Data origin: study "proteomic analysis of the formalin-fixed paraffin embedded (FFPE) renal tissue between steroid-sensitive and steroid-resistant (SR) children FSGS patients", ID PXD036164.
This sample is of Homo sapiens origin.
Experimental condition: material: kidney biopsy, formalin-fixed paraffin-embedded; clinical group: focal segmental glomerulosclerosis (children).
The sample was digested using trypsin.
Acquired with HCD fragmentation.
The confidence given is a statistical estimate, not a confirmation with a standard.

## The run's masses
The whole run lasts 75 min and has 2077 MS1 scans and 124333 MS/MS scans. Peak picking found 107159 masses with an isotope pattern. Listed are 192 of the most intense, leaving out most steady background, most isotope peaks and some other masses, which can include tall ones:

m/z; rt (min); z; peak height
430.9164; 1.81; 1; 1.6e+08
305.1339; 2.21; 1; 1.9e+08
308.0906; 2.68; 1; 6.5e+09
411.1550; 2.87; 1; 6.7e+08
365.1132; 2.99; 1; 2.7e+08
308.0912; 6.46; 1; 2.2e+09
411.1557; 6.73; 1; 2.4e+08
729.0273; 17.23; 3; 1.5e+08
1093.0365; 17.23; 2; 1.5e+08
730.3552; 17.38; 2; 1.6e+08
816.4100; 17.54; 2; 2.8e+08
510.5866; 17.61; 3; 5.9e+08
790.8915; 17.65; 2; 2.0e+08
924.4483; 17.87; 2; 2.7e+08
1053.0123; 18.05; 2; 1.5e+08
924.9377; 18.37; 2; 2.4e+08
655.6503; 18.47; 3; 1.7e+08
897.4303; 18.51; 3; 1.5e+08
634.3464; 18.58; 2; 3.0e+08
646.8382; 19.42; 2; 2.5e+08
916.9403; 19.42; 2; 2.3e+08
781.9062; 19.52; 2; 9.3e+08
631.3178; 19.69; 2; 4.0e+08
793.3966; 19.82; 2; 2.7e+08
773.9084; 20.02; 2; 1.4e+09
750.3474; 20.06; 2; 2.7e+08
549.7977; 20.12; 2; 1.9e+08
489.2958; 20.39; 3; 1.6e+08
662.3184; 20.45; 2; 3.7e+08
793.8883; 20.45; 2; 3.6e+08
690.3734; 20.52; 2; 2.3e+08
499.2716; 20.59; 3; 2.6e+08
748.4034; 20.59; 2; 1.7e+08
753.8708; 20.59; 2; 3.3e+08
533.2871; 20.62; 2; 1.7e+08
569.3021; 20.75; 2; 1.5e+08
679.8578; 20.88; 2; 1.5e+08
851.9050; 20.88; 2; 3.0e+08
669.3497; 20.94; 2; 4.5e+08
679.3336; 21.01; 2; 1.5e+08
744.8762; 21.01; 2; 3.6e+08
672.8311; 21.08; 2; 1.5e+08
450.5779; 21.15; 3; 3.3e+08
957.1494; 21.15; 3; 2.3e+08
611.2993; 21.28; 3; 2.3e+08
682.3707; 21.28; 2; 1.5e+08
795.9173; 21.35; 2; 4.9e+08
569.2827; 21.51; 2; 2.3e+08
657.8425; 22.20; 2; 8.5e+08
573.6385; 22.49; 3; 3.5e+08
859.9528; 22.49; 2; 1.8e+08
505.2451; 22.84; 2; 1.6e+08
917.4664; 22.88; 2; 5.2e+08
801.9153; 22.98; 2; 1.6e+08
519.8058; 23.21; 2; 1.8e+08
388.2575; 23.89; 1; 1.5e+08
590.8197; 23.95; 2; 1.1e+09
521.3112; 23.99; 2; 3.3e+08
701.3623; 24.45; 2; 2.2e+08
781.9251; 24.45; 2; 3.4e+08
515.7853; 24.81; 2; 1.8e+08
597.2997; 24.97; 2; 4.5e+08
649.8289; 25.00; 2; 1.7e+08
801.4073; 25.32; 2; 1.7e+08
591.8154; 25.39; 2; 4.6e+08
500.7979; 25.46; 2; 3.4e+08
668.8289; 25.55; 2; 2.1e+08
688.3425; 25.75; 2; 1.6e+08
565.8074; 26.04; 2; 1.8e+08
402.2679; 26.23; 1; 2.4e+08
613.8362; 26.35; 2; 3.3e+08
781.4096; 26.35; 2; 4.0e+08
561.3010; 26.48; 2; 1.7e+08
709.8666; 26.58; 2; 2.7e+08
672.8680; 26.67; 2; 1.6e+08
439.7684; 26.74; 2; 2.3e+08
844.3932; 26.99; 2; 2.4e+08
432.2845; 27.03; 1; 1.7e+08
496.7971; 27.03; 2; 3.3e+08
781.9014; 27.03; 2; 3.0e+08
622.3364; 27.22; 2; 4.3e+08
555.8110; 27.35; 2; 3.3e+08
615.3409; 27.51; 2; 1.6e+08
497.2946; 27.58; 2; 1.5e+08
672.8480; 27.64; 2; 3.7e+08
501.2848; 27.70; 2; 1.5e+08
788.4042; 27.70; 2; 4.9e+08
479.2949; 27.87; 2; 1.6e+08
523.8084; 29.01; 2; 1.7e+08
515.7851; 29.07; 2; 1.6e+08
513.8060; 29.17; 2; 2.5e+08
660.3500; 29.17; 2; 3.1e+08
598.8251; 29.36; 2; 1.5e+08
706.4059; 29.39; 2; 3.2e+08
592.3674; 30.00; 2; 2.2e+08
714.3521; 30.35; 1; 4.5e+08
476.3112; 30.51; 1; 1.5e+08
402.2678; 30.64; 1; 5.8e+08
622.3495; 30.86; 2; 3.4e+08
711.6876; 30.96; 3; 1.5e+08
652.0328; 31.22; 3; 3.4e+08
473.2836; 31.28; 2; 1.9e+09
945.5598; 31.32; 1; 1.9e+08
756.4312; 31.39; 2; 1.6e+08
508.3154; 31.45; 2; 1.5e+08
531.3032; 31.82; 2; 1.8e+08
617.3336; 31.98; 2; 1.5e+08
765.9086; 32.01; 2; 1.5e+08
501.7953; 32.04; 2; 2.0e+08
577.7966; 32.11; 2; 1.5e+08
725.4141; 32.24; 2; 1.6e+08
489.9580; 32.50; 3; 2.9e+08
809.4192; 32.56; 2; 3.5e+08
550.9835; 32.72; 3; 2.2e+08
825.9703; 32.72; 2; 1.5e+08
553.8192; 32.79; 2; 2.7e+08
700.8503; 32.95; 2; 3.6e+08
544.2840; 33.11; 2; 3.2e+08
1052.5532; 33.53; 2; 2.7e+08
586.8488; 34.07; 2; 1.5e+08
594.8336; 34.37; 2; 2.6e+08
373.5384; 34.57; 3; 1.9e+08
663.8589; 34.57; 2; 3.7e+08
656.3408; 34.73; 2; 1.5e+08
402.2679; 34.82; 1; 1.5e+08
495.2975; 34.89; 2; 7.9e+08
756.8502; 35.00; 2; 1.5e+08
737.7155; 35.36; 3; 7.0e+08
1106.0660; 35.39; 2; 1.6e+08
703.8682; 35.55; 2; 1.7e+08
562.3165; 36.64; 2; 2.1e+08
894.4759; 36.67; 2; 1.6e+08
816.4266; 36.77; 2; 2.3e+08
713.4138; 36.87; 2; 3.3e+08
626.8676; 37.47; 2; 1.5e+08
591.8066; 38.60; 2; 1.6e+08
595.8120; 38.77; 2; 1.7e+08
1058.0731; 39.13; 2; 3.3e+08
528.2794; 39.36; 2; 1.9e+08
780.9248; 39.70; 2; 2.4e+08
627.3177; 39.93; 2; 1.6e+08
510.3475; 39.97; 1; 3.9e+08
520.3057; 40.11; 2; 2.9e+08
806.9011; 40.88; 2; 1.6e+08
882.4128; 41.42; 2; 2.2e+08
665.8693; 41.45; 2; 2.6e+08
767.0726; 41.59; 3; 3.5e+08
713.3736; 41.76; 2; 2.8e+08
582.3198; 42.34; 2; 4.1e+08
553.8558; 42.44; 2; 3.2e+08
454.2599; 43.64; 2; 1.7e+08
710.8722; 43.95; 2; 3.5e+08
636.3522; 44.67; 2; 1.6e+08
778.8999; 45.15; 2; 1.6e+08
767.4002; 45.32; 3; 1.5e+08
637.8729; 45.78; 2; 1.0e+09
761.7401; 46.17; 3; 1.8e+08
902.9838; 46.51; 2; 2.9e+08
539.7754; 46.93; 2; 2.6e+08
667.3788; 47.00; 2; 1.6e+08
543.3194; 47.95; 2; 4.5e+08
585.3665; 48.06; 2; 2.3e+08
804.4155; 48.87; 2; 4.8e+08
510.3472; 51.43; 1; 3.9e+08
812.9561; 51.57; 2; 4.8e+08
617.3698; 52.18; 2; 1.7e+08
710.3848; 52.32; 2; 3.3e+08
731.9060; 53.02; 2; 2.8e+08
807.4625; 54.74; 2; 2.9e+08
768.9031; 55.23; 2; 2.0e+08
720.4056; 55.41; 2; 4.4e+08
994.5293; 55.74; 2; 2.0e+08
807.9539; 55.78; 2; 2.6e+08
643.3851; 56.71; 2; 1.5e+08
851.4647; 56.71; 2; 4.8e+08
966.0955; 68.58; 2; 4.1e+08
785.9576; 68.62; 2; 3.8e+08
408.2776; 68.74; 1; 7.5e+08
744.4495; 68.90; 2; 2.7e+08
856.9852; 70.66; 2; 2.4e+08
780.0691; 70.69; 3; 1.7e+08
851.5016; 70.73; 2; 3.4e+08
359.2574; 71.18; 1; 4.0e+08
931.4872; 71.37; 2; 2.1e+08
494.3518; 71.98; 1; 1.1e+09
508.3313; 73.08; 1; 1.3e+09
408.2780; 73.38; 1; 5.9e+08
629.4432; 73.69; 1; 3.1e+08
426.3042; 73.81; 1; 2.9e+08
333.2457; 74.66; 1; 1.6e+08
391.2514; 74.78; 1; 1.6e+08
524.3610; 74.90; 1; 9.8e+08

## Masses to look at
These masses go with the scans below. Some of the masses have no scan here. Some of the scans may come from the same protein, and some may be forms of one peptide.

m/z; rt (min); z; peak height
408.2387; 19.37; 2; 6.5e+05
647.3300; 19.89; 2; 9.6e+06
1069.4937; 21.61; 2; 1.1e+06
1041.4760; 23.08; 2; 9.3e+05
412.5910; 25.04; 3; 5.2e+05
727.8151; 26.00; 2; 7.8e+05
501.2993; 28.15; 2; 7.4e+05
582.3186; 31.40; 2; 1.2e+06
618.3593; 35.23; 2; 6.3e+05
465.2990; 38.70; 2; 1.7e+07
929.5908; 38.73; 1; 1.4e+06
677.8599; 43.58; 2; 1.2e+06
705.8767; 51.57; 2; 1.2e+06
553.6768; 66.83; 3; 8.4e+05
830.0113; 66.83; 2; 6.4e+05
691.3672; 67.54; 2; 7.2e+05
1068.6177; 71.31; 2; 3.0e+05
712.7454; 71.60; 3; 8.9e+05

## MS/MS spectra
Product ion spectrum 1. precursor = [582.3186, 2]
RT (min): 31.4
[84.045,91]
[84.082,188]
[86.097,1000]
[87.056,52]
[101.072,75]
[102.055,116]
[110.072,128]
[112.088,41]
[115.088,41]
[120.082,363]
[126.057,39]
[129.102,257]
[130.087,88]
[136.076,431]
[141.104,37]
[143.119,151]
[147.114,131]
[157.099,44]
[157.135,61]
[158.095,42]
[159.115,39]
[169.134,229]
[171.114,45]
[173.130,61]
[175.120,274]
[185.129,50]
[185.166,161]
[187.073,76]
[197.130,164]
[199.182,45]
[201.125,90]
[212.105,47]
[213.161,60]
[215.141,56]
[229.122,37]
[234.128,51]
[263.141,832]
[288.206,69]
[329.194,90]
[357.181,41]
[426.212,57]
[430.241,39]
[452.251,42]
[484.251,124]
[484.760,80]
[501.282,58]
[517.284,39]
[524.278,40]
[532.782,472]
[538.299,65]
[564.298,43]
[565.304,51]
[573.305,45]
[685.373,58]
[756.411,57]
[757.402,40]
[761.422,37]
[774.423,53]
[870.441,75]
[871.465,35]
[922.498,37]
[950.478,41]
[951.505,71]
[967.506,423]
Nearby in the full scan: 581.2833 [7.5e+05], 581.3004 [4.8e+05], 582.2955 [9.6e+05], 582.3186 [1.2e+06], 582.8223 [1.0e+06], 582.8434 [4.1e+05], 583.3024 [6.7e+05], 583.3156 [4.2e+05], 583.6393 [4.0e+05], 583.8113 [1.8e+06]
Candidate sequences:
  VPPNAFSYLR, 99%
Protein: Leucine-rich repeat transmembrane protein FLRT3 (FLRT3, Q9NZU0)
Explained peaks:
m/z 86.097: L/I immonium
m/z 87.056: N immonium
m/z 112.088: R-NH3 immonium
m/z 120.082: F immonium
m/z 136.076: Y immonium
m/z 158.095: y1-NH3
m/z 169.134: a2
m/z 175.120: y1
m/z 197.130: b2
m/z 212.105: int(PN)
m/z 288.206: y2
m/z 484.251: y8^2
m/z 524.278: y9-NH3^2
m/z 532.782: y9^2
m/z 538.299: y4
m/z 573.305: precursor-H2O^2
m/z 685.373: y5
m/z 756.411: y6
m/z 870.441: y7
m/z 950.478: y8-NH3
m/z 967.506: y8

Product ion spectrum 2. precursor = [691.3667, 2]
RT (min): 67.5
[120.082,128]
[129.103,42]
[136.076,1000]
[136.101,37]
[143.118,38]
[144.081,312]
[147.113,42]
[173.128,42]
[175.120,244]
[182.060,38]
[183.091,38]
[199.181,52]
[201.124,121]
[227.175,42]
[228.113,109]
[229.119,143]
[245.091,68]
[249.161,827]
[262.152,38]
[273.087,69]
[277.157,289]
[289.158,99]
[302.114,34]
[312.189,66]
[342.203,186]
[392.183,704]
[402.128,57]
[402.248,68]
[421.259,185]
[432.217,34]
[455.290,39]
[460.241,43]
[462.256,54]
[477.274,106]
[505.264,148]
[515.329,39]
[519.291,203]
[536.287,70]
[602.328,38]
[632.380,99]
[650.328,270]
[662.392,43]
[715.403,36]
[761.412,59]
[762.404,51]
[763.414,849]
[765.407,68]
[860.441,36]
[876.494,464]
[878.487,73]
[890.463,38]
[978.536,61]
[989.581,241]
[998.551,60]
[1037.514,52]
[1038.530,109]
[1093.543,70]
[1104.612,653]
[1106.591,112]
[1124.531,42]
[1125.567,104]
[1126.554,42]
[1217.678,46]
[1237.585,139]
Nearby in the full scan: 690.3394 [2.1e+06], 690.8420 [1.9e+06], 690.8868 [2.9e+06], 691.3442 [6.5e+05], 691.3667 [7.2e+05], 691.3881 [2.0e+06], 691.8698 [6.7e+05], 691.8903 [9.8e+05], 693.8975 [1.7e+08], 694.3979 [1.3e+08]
Candidate sequences:
  (fo)-FIDTSQFILNR, 40%
Protein: Mitochondrial import inner membrane translocase subunit Tim8 A (TIMM8A, O60220), if the peptide is right
Explained peaks:
m/z 120.082: F immonium
m/z 175.120: y1
m/z 289.158: b2
m/z 402.248: y3
m/z 515.329: y4
m/z 662.392: y5
m/z 978.536: y8
m/z 1093.543: b9

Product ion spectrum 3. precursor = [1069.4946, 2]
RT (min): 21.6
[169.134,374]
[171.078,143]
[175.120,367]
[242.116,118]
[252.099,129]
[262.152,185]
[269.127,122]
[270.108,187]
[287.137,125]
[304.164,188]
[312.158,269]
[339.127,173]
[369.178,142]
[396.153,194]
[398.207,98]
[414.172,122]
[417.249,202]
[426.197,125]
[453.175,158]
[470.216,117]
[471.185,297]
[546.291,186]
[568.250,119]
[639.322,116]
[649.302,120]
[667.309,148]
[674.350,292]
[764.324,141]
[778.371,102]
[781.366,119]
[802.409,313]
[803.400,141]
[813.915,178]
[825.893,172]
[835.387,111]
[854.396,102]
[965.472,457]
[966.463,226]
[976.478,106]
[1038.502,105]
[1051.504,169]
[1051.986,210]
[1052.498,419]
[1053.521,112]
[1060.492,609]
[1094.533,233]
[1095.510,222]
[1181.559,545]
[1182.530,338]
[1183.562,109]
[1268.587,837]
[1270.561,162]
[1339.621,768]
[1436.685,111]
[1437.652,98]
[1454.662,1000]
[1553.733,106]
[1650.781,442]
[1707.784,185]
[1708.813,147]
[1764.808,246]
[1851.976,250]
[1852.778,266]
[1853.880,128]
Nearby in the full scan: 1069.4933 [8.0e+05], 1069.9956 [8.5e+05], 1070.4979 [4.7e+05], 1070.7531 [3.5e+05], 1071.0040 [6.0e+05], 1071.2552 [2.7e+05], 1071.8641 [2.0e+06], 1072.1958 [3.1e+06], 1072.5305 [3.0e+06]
Candidate sequences: no peptide assigned

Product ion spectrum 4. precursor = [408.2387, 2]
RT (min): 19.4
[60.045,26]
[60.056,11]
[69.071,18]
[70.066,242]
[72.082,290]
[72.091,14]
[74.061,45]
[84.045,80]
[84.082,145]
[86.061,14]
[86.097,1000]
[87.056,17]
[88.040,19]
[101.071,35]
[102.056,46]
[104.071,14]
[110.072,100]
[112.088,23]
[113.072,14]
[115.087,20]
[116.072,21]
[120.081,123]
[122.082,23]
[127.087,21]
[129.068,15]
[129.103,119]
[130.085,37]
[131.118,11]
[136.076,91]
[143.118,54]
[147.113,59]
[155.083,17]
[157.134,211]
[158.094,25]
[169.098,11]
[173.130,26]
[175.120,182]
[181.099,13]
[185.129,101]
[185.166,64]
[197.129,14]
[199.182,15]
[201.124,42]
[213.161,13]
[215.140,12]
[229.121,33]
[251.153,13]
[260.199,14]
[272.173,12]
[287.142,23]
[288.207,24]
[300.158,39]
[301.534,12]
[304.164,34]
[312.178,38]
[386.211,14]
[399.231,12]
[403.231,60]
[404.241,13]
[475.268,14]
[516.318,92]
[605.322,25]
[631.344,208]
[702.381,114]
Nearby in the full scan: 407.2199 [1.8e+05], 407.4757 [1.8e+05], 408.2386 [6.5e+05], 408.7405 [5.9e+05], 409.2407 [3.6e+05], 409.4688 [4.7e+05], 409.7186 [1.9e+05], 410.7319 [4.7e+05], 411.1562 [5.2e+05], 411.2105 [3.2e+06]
Candidate sequences:
  LADLVER, 90%
Explained peaks:
m/z 72.082: V immonium
m/z 84.045: E-H2O immonium
m/z 86.097: L/I immonium
m/z 88.040: D immonium
m/z 102.056: E immonium
m/z 112.088: R-NH3 immonium
m/z 157.134: a2
m/z 158.094: y1-NH3
m/z 175.120: y1
m/z 185.129: b2
m/z 185.166: int(LV-CO)
m/z 201.124: int(DL-CO)
m/z 213.161: int(LV)
m/z 229.121: int(DL)
m/z 300.158: b3
m/z 304.164: y2
m/z 399.231: precursor-H2O^2
m/z 403.231: y3
m/z 516.318: y4
m/z 631.344: y5
m/z 702.381: y6

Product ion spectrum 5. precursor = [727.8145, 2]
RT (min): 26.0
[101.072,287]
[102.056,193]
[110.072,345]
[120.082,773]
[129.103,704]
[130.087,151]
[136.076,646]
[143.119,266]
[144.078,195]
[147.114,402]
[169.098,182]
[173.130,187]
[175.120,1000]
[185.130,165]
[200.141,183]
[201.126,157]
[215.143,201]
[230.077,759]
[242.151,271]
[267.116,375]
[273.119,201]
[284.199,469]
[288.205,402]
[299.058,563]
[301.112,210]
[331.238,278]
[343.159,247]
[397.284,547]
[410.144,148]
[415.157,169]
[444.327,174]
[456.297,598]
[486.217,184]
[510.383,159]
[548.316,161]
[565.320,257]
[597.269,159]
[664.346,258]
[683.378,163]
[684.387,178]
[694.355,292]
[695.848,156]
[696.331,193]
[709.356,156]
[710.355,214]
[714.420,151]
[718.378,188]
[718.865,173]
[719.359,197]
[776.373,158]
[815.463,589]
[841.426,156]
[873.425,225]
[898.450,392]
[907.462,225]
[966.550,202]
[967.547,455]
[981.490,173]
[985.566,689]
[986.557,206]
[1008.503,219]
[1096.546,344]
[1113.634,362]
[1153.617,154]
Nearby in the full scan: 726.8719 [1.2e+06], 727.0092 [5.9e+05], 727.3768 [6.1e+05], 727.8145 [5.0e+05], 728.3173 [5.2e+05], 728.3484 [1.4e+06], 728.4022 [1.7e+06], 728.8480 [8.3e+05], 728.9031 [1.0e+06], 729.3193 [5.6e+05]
Candidate sequences:
  M(ox)FDM(ox)GFEYQVR, 99%
Protein: ATP-dependent RNA helicase DDX42 (DDX42, Q86XP3)
Explained peaks:
m/z 101.072: Q immonium
m/z 102.056: E immonium
m/z 120.082: F immonium
m/z 136.076: Y immonium
m/z 175.120: y1
m/z 267.116: a2
m/z 410.144: b3
m/z 565.320: y4
m/z 694.355: y5
m/z 841.426: y6
m/z 898.450: y7
m/z 981.490: y8-CH4SO

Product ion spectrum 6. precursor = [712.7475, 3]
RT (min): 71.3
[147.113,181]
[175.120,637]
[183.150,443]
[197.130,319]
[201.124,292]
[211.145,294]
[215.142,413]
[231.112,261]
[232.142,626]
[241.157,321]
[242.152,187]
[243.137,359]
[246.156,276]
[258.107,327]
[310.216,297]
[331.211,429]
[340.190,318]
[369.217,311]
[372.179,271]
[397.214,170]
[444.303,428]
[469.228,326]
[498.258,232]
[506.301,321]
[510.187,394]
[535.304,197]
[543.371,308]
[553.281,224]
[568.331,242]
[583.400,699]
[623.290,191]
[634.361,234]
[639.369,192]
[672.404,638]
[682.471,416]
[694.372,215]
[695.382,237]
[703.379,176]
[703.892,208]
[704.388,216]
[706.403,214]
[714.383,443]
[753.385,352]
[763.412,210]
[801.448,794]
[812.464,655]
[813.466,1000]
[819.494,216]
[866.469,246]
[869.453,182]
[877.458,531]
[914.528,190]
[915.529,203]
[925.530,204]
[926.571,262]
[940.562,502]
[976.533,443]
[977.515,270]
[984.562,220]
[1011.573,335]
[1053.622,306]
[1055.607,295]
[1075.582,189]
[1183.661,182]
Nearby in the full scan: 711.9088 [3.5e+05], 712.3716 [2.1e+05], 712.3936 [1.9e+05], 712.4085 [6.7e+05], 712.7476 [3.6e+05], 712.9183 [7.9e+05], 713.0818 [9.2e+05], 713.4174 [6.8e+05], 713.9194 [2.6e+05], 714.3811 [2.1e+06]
Candidate sequences:
  LEPVLLPGEIVVNEVNFVR, 99%
Protein: Myotubularin-related protein 10 (MTMR10, Q9NXD2)
Explained peaks:
m/z 175.120: y1
m/z 215.142: a2
m/z 243.137: b2
m/z 340.190: b3
m/z 535.304: y4
m/z 634.361: y5
m/z 763.412: y6
m/z 819.494: b8
m/z 877.458: y7
m/z 976.533: y8
m/z 1075.582: y9

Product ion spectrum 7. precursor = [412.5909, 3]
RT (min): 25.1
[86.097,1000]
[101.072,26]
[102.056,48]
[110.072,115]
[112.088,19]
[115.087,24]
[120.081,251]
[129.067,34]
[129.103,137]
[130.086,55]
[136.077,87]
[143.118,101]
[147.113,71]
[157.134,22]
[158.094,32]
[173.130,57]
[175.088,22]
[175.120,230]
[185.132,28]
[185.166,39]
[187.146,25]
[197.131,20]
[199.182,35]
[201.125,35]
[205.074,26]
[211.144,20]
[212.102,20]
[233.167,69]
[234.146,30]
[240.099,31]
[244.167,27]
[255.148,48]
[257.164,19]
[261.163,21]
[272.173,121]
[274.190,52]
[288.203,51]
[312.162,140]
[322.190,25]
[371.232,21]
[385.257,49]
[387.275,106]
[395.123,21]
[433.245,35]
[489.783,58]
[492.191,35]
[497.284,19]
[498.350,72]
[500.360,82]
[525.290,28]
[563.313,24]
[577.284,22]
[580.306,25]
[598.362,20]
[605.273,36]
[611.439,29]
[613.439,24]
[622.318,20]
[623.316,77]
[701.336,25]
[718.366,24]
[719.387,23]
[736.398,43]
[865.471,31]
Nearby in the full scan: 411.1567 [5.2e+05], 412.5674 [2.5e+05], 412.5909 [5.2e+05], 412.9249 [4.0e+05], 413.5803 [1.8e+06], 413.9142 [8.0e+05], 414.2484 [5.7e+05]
Candidate sequences:
  HK(me)DIDILIVR, 60%
  HKDID(me)ILIVR, 15%
  HKD(me)IDILIVR, 15%
Localization is not certain.
Protein: Isocitrate dehydrogenase [NAD] subunit gamma, mitochondrial (IDH3G, P51553)
Explained peaks under the best match:
m/z 86.097: L/I immonium
m/z 110.072: H immonium
m/z 112.088: R-NH3 immonium
m/z 158.094: y1-NH3
m/z 175.120: y1
m/z 257.164: y2-NH3
m/z 274.190: y2
m/z 312.162: b5^2
m/z 371.232: int(K(me)DI)
m/z 387.275: y3
m/z 500.360: y4
m/z 613.439: y5
m/z 623.316: b5
m/z 719.387: b6-NH3
m/z 736.398: b6

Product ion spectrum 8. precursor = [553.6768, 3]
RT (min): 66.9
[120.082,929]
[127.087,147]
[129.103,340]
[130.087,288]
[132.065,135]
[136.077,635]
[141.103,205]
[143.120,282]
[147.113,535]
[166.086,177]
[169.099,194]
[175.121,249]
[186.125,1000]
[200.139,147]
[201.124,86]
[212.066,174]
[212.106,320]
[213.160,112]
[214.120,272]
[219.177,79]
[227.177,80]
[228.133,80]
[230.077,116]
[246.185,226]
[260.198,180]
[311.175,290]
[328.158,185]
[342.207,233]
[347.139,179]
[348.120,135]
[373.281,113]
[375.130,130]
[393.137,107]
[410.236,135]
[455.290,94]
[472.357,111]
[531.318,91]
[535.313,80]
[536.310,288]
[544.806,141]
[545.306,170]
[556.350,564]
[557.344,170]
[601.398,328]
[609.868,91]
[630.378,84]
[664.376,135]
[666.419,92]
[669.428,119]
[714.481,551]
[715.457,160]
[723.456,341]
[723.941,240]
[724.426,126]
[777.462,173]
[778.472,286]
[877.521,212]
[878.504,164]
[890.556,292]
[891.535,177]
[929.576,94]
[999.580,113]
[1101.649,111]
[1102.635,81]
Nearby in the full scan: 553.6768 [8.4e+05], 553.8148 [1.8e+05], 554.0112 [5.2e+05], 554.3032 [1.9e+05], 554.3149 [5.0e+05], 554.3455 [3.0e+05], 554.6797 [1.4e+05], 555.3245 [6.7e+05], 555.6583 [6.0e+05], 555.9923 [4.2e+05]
Candidate sequences:
  NVNIFK(me)FIIPNVVK, 85%
Protein: L-lactate dehydrogenase A chain (LDHA, P00338)
Explained peaks:
m/z 120.082: F immonium
m/z 129.103: y1-H2O
m/z 130.087: y1-NH3
m/z 147.113: y1
m/z 186.125: a2
m/z 214.120: b2
m/z 246.185: y2
m/z 311.175: int(PNV)
m/z 328.158: b3
m/z 556.350: y5
m/z 666.419: y11^2
m/z 669.428: y6
m/z 723.456: y12^2
m/z 929.576: y8

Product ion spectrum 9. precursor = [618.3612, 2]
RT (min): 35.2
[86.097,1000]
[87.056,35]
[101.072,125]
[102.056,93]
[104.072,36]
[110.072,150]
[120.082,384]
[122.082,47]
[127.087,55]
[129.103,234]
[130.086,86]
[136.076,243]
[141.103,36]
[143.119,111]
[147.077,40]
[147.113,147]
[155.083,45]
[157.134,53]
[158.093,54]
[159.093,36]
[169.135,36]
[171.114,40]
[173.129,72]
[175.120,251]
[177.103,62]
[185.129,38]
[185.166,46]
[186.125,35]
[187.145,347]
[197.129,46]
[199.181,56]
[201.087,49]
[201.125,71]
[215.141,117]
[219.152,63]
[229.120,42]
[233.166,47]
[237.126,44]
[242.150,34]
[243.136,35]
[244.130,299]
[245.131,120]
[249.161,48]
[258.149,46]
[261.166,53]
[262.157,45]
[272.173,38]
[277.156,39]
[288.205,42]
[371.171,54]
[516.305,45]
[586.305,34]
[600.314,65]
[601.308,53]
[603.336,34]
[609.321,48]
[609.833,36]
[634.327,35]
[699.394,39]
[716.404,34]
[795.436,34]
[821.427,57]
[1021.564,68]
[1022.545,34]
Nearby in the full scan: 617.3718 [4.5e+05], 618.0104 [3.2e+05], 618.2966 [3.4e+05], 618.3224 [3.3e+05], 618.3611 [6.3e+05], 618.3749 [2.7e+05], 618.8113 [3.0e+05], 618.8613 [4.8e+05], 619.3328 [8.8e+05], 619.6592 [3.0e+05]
Candidate sequences:
  TITGFQSLIQK, 60%
Protein: Myotubularin-related protein 10 (MTMR10, Q9NXD2), if the peptide is right
Explained peaks:
m/z 86.097: L/I immonium
m/z 101.072: Q immonium
m/z 120.082: F immonium
m/z 129.103: y1-H2O
m/z 130.086: y1-NH3
m/z 147.113: y1
m/z 187.145: a2
m/z 197.129: b2-H2O
m/z 215.141: b2
m/z 258.149: y2-NH3
m/z 609.833: precursor-NH3^2
m/z 699.394: y6-NH3
m/z 1021.564: y9

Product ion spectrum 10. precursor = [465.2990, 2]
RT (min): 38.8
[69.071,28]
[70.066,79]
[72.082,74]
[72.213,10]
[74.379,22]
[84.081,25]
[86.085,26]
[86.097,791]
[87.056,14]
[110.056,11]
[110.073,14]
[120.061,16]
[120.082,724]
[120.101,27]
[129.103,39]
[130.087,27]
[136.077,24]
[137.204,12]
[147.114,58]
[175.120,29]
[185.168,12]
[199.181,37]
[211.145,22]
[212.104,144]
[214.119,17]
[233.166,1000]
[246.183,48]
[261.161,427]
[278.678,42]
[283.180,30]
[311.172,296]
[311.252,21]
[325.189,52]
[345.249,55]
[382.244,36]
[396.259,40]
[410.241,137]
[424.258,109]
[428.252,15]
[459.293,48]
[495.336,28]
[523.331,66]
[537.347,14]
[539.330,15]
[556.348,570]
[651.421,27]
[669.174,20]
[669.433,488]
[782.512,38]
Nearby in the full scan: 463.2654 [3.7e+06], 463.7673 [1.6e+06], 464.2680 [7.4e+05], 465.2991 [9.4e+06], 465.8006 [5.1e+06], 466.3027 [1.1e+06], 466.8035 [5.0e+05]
Compared with scan 8, the neutral mass is about 729.43 Da lighter. The peaks in common include scan 8's y1, y2, y5 and y6.
Candidate sequences:
  FIIPNVVK, 99%
Protein: L-lactate dehydrogenase A chain (LDHA, P00338)
Explained peaks:
m/z 70.066: P immonium
m/z 72.082: V immonium
m/z 84.081: K-NH3 immonium
m/z 86.097: L/I immonium
m/z 87.056: N immonium
m/z 120.082: F immonium
m/z 129.103: y1-H2O
m/z 130.087: y1-NH3
m/z 147.114: y1
m/z 211.145: int(IP)
m/z 212.104: int(PN)
m/z 214.119: int(NV)
m/z 233.166: a2
m/z 246.183: y2
m/z 261.161: b2
m/z 278.678: y5^2
m/z 311.172: int(PNV)
m/z 325.189: int(IPN)
m/z 345.249: y3
m/z 410.241: int(PNVV)
m/z 424.258: int(IPNV)
m/z 459.293: y4
m/z 556.348: y5
m/z 669.433: y6
m/z 782.512: y7

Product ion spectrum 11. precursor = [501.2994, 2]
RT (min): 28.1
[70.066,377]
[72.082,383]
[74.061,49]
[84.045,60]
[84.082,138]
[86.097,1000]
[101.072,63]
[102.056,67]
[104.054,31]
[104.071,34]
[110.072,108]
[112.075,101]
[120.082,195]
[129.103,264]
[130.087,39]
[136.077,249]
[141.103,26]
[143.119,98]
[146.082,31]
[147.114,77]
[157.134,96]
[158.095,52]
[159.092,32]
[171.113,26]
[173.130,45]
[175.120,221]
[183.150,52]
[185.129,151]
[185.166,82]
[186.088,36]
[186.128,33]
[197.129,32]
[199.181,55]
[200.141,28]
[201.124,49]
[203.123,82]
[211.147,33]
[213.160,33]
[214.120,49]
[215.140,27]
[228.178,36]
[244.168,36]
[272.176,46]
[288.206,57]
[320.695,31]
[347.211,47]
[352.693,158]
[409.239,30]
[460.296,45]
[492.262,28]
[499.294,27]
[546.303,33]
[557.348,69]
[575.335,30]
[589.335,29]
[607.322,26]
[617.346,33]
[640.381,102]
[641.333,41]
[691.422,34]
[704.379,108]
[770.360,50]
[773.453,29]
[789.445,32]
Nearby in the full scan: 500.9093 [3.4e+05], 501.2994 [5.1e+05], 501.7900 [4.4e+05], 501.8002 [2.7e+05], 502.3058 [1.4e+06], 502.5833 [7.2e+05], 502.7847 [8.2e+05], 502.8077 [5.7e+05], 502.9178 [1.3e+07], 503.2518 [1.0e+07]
Candidate sequences:
  LALPM(ox)TALR, 99%
Protein: Leucine-rich repeat transmembrane protein FLRT3 (FLRT3, Q9NZU0)
Explained peaks:
m/z 70.066: P immonium
m/z 74.061: T immonium
m/z 86.097: L/I immonium
m/z 104.054: M immonium
m/z 157.134: a2
m/z 158.095: y1-NH3
m/z 175.120: y1
m/z 185.129: b2
m/z 288.206: y2
m/z 320.695: y6-CH4SO^2
m/z 352.693: y6^2
m/z 409.239: y7^2
m/z 460.296: y4
m/z 607.322: y5
m/z 640.381: y6-CH4SO
m/z 704.379: y6

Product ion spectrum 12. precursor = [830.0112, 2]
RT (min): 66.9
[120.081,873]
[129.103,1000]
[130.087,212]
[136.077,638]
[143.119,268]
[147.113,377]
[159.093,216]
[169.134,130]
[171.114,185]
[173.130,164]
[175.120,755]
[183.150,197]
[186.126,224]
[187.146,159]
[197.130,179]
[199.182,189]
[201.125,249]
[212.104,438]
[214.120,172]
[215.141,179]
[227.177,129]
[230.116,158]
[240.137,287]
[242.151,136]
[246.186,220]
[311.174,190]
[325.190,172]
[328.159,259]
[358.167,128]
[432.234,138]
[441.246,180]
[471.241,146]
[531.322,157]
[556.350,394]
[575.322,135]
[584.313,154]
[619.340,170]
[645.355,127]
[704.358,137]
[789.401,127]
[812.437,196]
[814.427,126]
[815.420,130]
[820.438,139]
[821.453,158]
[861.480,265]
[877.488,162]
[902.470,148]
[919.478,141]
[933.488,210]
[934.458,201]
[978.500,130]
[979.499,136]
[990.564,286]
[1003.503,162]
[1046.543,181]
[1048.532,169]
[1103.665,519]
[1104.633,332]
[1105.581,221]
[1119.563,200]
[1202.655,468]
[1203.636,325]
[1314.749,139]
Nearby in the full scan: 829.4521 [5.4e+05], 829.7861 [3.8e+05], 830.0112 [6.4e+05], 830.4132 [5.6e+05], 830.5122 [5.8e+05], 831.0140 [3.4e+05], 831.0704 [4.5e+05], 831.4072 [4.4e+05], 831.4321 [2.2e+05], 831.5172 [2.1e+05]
The same neutral mass as scan 8, at another charge and at about the same time. Shared peaks include scan 8's b2, b3, y1 and y5.
Candidate sequences:
  NVNIFK(me)FIIPNVVK, 85%
Protein: L-lactate dehydrogenase A chain (LDHA, P00338)
Explained peaks:
m/z 120.081: F immonium
m/z 129.103: y1-H2O
m/z 130.087: y1-NH3
m/z 147.113: y1
m/z 186.126: a2
m/z 214.120: b2
m/z 311.174: int(PNV)
m/z 328.159: b3
m/z 441.246: b4
m/z 556.350: y5
m/z 877.488: b7
m/z 990.564: b8
m/z 1103.665: b9
m/z 1314.749: b11

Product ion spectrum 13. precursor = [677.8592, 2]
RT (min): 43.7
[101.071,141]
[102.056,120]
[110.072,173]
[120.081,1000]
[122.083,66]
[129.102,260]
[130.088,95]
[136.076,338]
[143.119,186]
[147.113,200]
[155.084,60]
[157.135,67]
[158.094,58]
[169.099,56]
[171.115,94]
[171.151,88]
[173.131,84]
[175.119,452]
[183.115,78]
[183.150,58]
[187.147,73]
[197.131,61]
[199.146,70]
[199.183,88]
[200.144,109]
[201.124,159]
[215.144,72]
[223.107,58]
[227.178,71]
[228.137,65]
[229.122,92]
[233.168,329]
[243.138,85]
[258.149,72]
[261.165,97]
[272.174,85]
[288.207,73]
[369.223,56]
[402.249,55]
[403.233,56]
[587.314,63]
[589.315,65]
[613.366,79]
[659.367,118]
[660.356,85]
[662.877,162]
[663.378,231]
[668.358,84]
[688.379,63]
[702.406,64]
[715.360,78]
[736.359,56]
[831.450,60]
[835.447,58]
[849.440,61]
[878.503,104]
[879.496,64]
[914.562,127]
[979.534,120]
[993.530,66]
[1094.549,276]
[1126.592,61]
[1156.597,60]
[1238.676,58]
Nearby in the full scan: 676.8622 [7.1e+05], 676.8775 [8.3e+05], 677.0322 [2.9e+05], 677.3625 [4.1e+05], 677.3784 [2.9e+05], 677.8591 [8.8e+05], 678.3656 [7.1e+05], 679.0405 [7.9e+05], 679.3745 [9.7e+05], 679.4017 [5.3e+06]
Candidate sequences:
  FIDTSQFILN(deam)R, 95%
Protein: Mitochondrial import inner membrane translocase subunit Tim8 A (TIMM8A, O60220)
Explained peaks:
m/z 101.071: Q immonium
m/z 120.081: F immonium
m/z 158.094: y1-NH3
m/z 175.119: y1
m/z 233.168: a2
m/z 261.165: b2
m/z 403.233: y3
m/z 663.378: y5
m/z 979.534: y8
m/z 1094.549: y9

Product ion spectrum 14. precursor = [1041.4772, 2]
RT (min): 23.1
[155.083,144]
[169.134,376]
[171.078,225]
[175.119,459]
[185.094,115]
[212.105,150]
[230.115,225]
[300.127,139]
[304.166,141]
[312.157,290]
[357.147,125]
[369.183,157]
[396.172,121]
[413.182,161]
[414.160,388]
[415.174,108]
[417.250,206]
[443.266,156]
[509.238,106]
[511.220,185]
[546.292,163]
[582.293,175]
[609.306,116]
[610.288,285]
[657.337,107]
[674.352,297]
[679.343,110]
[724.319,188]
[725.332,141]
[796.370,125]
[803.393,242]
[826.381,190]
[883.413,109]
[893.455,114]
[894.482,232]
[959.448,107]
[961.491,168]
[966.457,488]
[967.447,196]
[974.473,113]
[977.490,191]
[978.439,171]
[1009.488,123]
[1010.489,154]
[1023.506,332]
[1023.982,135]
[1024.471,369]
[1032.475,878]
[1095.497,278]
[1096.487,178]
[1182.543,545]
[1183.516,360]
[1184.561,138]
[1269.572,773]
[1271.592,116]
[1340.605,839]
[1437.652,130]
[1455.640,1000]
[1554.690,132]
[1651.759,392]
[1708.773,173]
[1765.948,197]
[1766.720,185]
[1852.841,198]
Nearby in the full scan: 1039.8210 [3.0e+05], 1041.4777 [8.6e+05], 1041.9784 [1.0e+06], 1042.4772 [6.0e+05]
Candidate sequences:
  QTSGGPVDASSEYQ(deam)QELER, 95%
Protein: ATP synthase peripheral stalk subunit F6, mitochondrial (ATP5PF, P18859)
Explained peaks:
m/z 155.083: int(GP)
m/z 175.119: y1
m/z 212.105: b2-H2O
m/z 230.115: b2
m/z 300.127: b3-NH3
m/z 304.166: y2
m/z 312.157: int(PVD)
m/z 357.147: b4-NH3
m/z 413.182: b5-H2O
m/z 414.160: b5-NH3
m/z 417.250: y3
m/z 511.220: b6-NH3
m/z 546.292: y4
m/z 609.306: b7-H2O
m/z 610.288: b7-NH3
m/z 657.337: y5-NH3
m/z 674.352: y5
m/z 724.319: b8-H2O
m/z 803.393: y6
m/z 826.381: y14^2
m/z 883.413: y16^2
m/z 966.457: y7
m/z 1032.475: precursor-H2O^2
m/z 1095.497: y8
m/z 1182.543: y9
m/z 1269.572: y10
m/z 1340.605: y11
m/z 1455.640: y12
m/z 1554.690: y13
m/z 1651.759: y14
m/z 1708.773: y15
m/z 1852.841: y17

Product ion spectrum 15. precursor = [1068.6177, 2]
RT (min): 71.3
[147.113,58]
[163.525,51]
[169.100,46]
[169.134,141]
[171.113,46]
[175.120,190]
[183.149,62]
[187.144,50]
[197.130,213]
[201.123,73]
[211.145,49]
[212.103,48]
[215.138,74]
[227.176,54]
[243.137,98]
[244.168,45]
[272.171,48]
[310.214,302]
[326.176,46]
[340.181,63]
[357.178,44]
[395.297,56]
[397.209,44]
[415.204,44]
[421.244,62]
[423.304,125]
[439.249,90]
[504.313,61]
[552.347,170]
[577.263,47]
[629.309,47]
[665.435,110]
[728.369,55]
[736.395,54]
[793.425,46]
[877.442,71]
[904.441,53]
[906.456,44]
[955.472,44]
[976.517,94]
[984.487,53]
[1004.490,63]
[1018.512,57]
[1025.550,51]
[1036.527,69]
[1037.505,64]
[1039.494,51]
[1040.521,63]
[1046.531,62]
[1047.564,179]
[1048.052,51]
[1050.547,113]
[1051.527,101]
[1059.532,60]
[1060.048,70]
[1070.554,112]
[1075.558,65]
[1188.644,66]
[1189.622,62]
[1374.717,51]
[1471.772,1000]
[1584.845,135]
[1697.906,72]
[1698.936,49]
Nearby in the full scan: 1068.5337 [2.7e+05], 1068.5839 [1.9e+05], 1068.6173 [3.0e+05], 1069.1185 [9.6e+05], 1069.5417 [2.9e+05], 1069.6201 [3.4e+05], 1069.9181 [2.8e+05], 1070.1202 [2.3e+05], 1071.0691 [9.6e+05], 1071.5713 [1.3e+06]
Same neutral mass as scan 6, at another charge and at about the same time. Recurring here: that scan's b2, b3, y1, y7 and y8.
Candidate sequences:
  LEPVLLPGEIVVNEVNFVR, 99%
Protein: Myotubularin-related protein 10 (MTMR10, Q9NXD2)
Explained peaks:
m/z 175.120: y1
m/z 215.138: a2
m/z 243.137: b2
m/z 340.181: b3
m/z 421.244: b4-H2O
m/z 439.249: b4
m/z 552.347: b5
m/z 665.435: b6
m/z 736.395: y13^2
m/z 877.442: y7
m/z 976.517: y8
m/z 1188.644: y10
m/z 1374.717: y12
m/z 1471.772: y13
m/z 1584.845: y14
m/z 1697.906: b16-H2O
m/z 1698.936: b16-NH3

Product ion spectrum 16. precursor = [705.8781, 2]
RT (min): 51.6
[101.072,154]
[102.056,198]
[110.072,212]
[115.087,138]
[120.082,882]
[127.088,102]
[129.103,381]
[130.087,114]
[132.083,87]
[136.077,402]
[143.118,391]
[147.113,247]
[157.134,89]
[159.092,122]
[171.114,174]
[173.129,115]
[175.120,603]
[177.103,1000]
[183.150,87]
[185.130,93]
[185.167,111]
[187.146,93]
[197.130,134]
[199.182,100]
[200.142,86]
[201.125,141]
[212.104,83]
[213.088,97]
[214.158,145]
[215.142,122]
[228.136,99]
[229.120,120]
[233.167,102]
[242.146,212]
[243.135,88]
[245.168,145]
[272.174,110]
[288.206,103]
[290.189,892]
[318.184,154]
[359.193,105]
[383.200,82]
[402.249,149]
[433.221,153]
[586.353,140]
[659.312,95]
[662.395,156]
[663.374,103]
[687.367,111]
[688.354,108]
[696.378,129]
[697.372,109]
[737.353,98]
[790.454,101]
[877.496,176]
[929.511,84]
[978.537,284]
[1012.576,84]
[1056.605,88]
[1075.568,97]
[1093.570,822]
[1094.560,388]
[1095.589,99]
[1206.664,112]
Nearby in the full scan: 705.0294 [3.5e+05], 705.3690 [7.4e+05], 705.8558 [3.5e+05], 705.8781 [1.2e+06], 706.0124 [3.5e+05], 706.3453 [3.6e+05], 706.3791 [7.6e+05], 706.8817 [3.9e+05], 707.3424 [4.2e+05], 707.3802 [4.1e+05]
Candidate sequences:
  (cam)-FIDTSQFILNR, 65%
Protein: Mitochondrial import inner membrane translocase subunit Tim8 A (TIMM8A, O60220), if the peptide is right
Explained peaks:
m/z 101.072: Q immonium
m/z 120.082: F immonium
m/z 175.120: y1
m/z 177.103: a1
m/z 200.142: int(LN-CO)
m/z 201.125: int(ID-CO)
m/z 228.136: int(LN)
m/z 229.120: int(ID)
m/z 290.189: a2
m/z 318.184: b2
m/z 402.249: y3
m/z 662.395: y5
m/z 697.372: precursor-NH3^2
m/z 790.454: y6
m/z 877.496: y7
m/z 978.537: y8
m/z 1075.568: y9-H2O
m/z 1093.570: y9
m/z 1206.664: y10

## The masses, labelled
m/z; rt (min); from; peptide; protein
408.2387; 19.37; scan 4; LADLVER; -
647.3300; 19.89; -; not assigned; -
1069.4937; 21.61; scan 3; not assigned; -
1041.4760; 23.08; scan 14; QTSGGPVDASSEYQ(deam)QELER; ATP5PF
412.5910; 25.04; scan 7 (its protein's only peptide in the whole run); HK(me)DIDILIVR (site uncertain); IDH3G (rests on one peptide)
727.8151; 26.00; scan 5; M(ox)FDM(ox)GFEYQVR; DDX42
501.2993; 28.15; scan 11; LALPM(ox)TALR; FLRT3
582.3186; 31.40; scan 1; VPPNAFSYLR; FLRT3
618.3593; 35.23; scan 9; TITGFQSLIQK (uncertain); MTMR10, if the peptide is right
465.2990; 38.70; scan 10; FIIPNVVK; LDHA
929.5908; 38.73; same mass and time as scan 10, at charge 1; FIIPNVVK; LDHA
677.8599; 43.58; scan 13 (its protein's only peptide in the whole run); FIDTSQFILN(deam)R; TIMM8A (rests on one peptide)
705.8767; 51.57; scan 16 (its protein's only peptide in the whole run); (cam)-FIDTSQFILNR (uncertain); TIMM8A, if the peptide is right (rests on one peptide)
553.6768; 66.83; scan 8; NVNIFK(me)FIIPNVVK; LDHA
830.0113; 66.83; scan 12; NVNIFK(me)FIIPNVVK; LDHA
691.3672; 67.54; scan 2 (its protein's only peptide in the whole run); (fo)-FIDTSQFILNR (only a guess); TIMM8A, if the peptide is right (rests on one peptide)
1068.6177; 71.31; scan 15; LEPVLLPGEIVVNEVNFVR; MTMR10
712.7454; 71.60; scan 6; LEPVLLPGEIVVNEVNFVR; MTMR10

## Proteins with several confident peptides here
- Scans 1 and 11: 2 peptides of Leucine-rich repeat transmembrane protein FLRT3 (FLRT3, Q9NZU0). These scans cover residues 262-271 and 429-437 of its 649 residues.
- Scans 8, 10 and 12: 2 peptides of L-lactate dehydrogenase A chain (LDHA, P00338). These scans cover residues 113-126 of its 332 residues.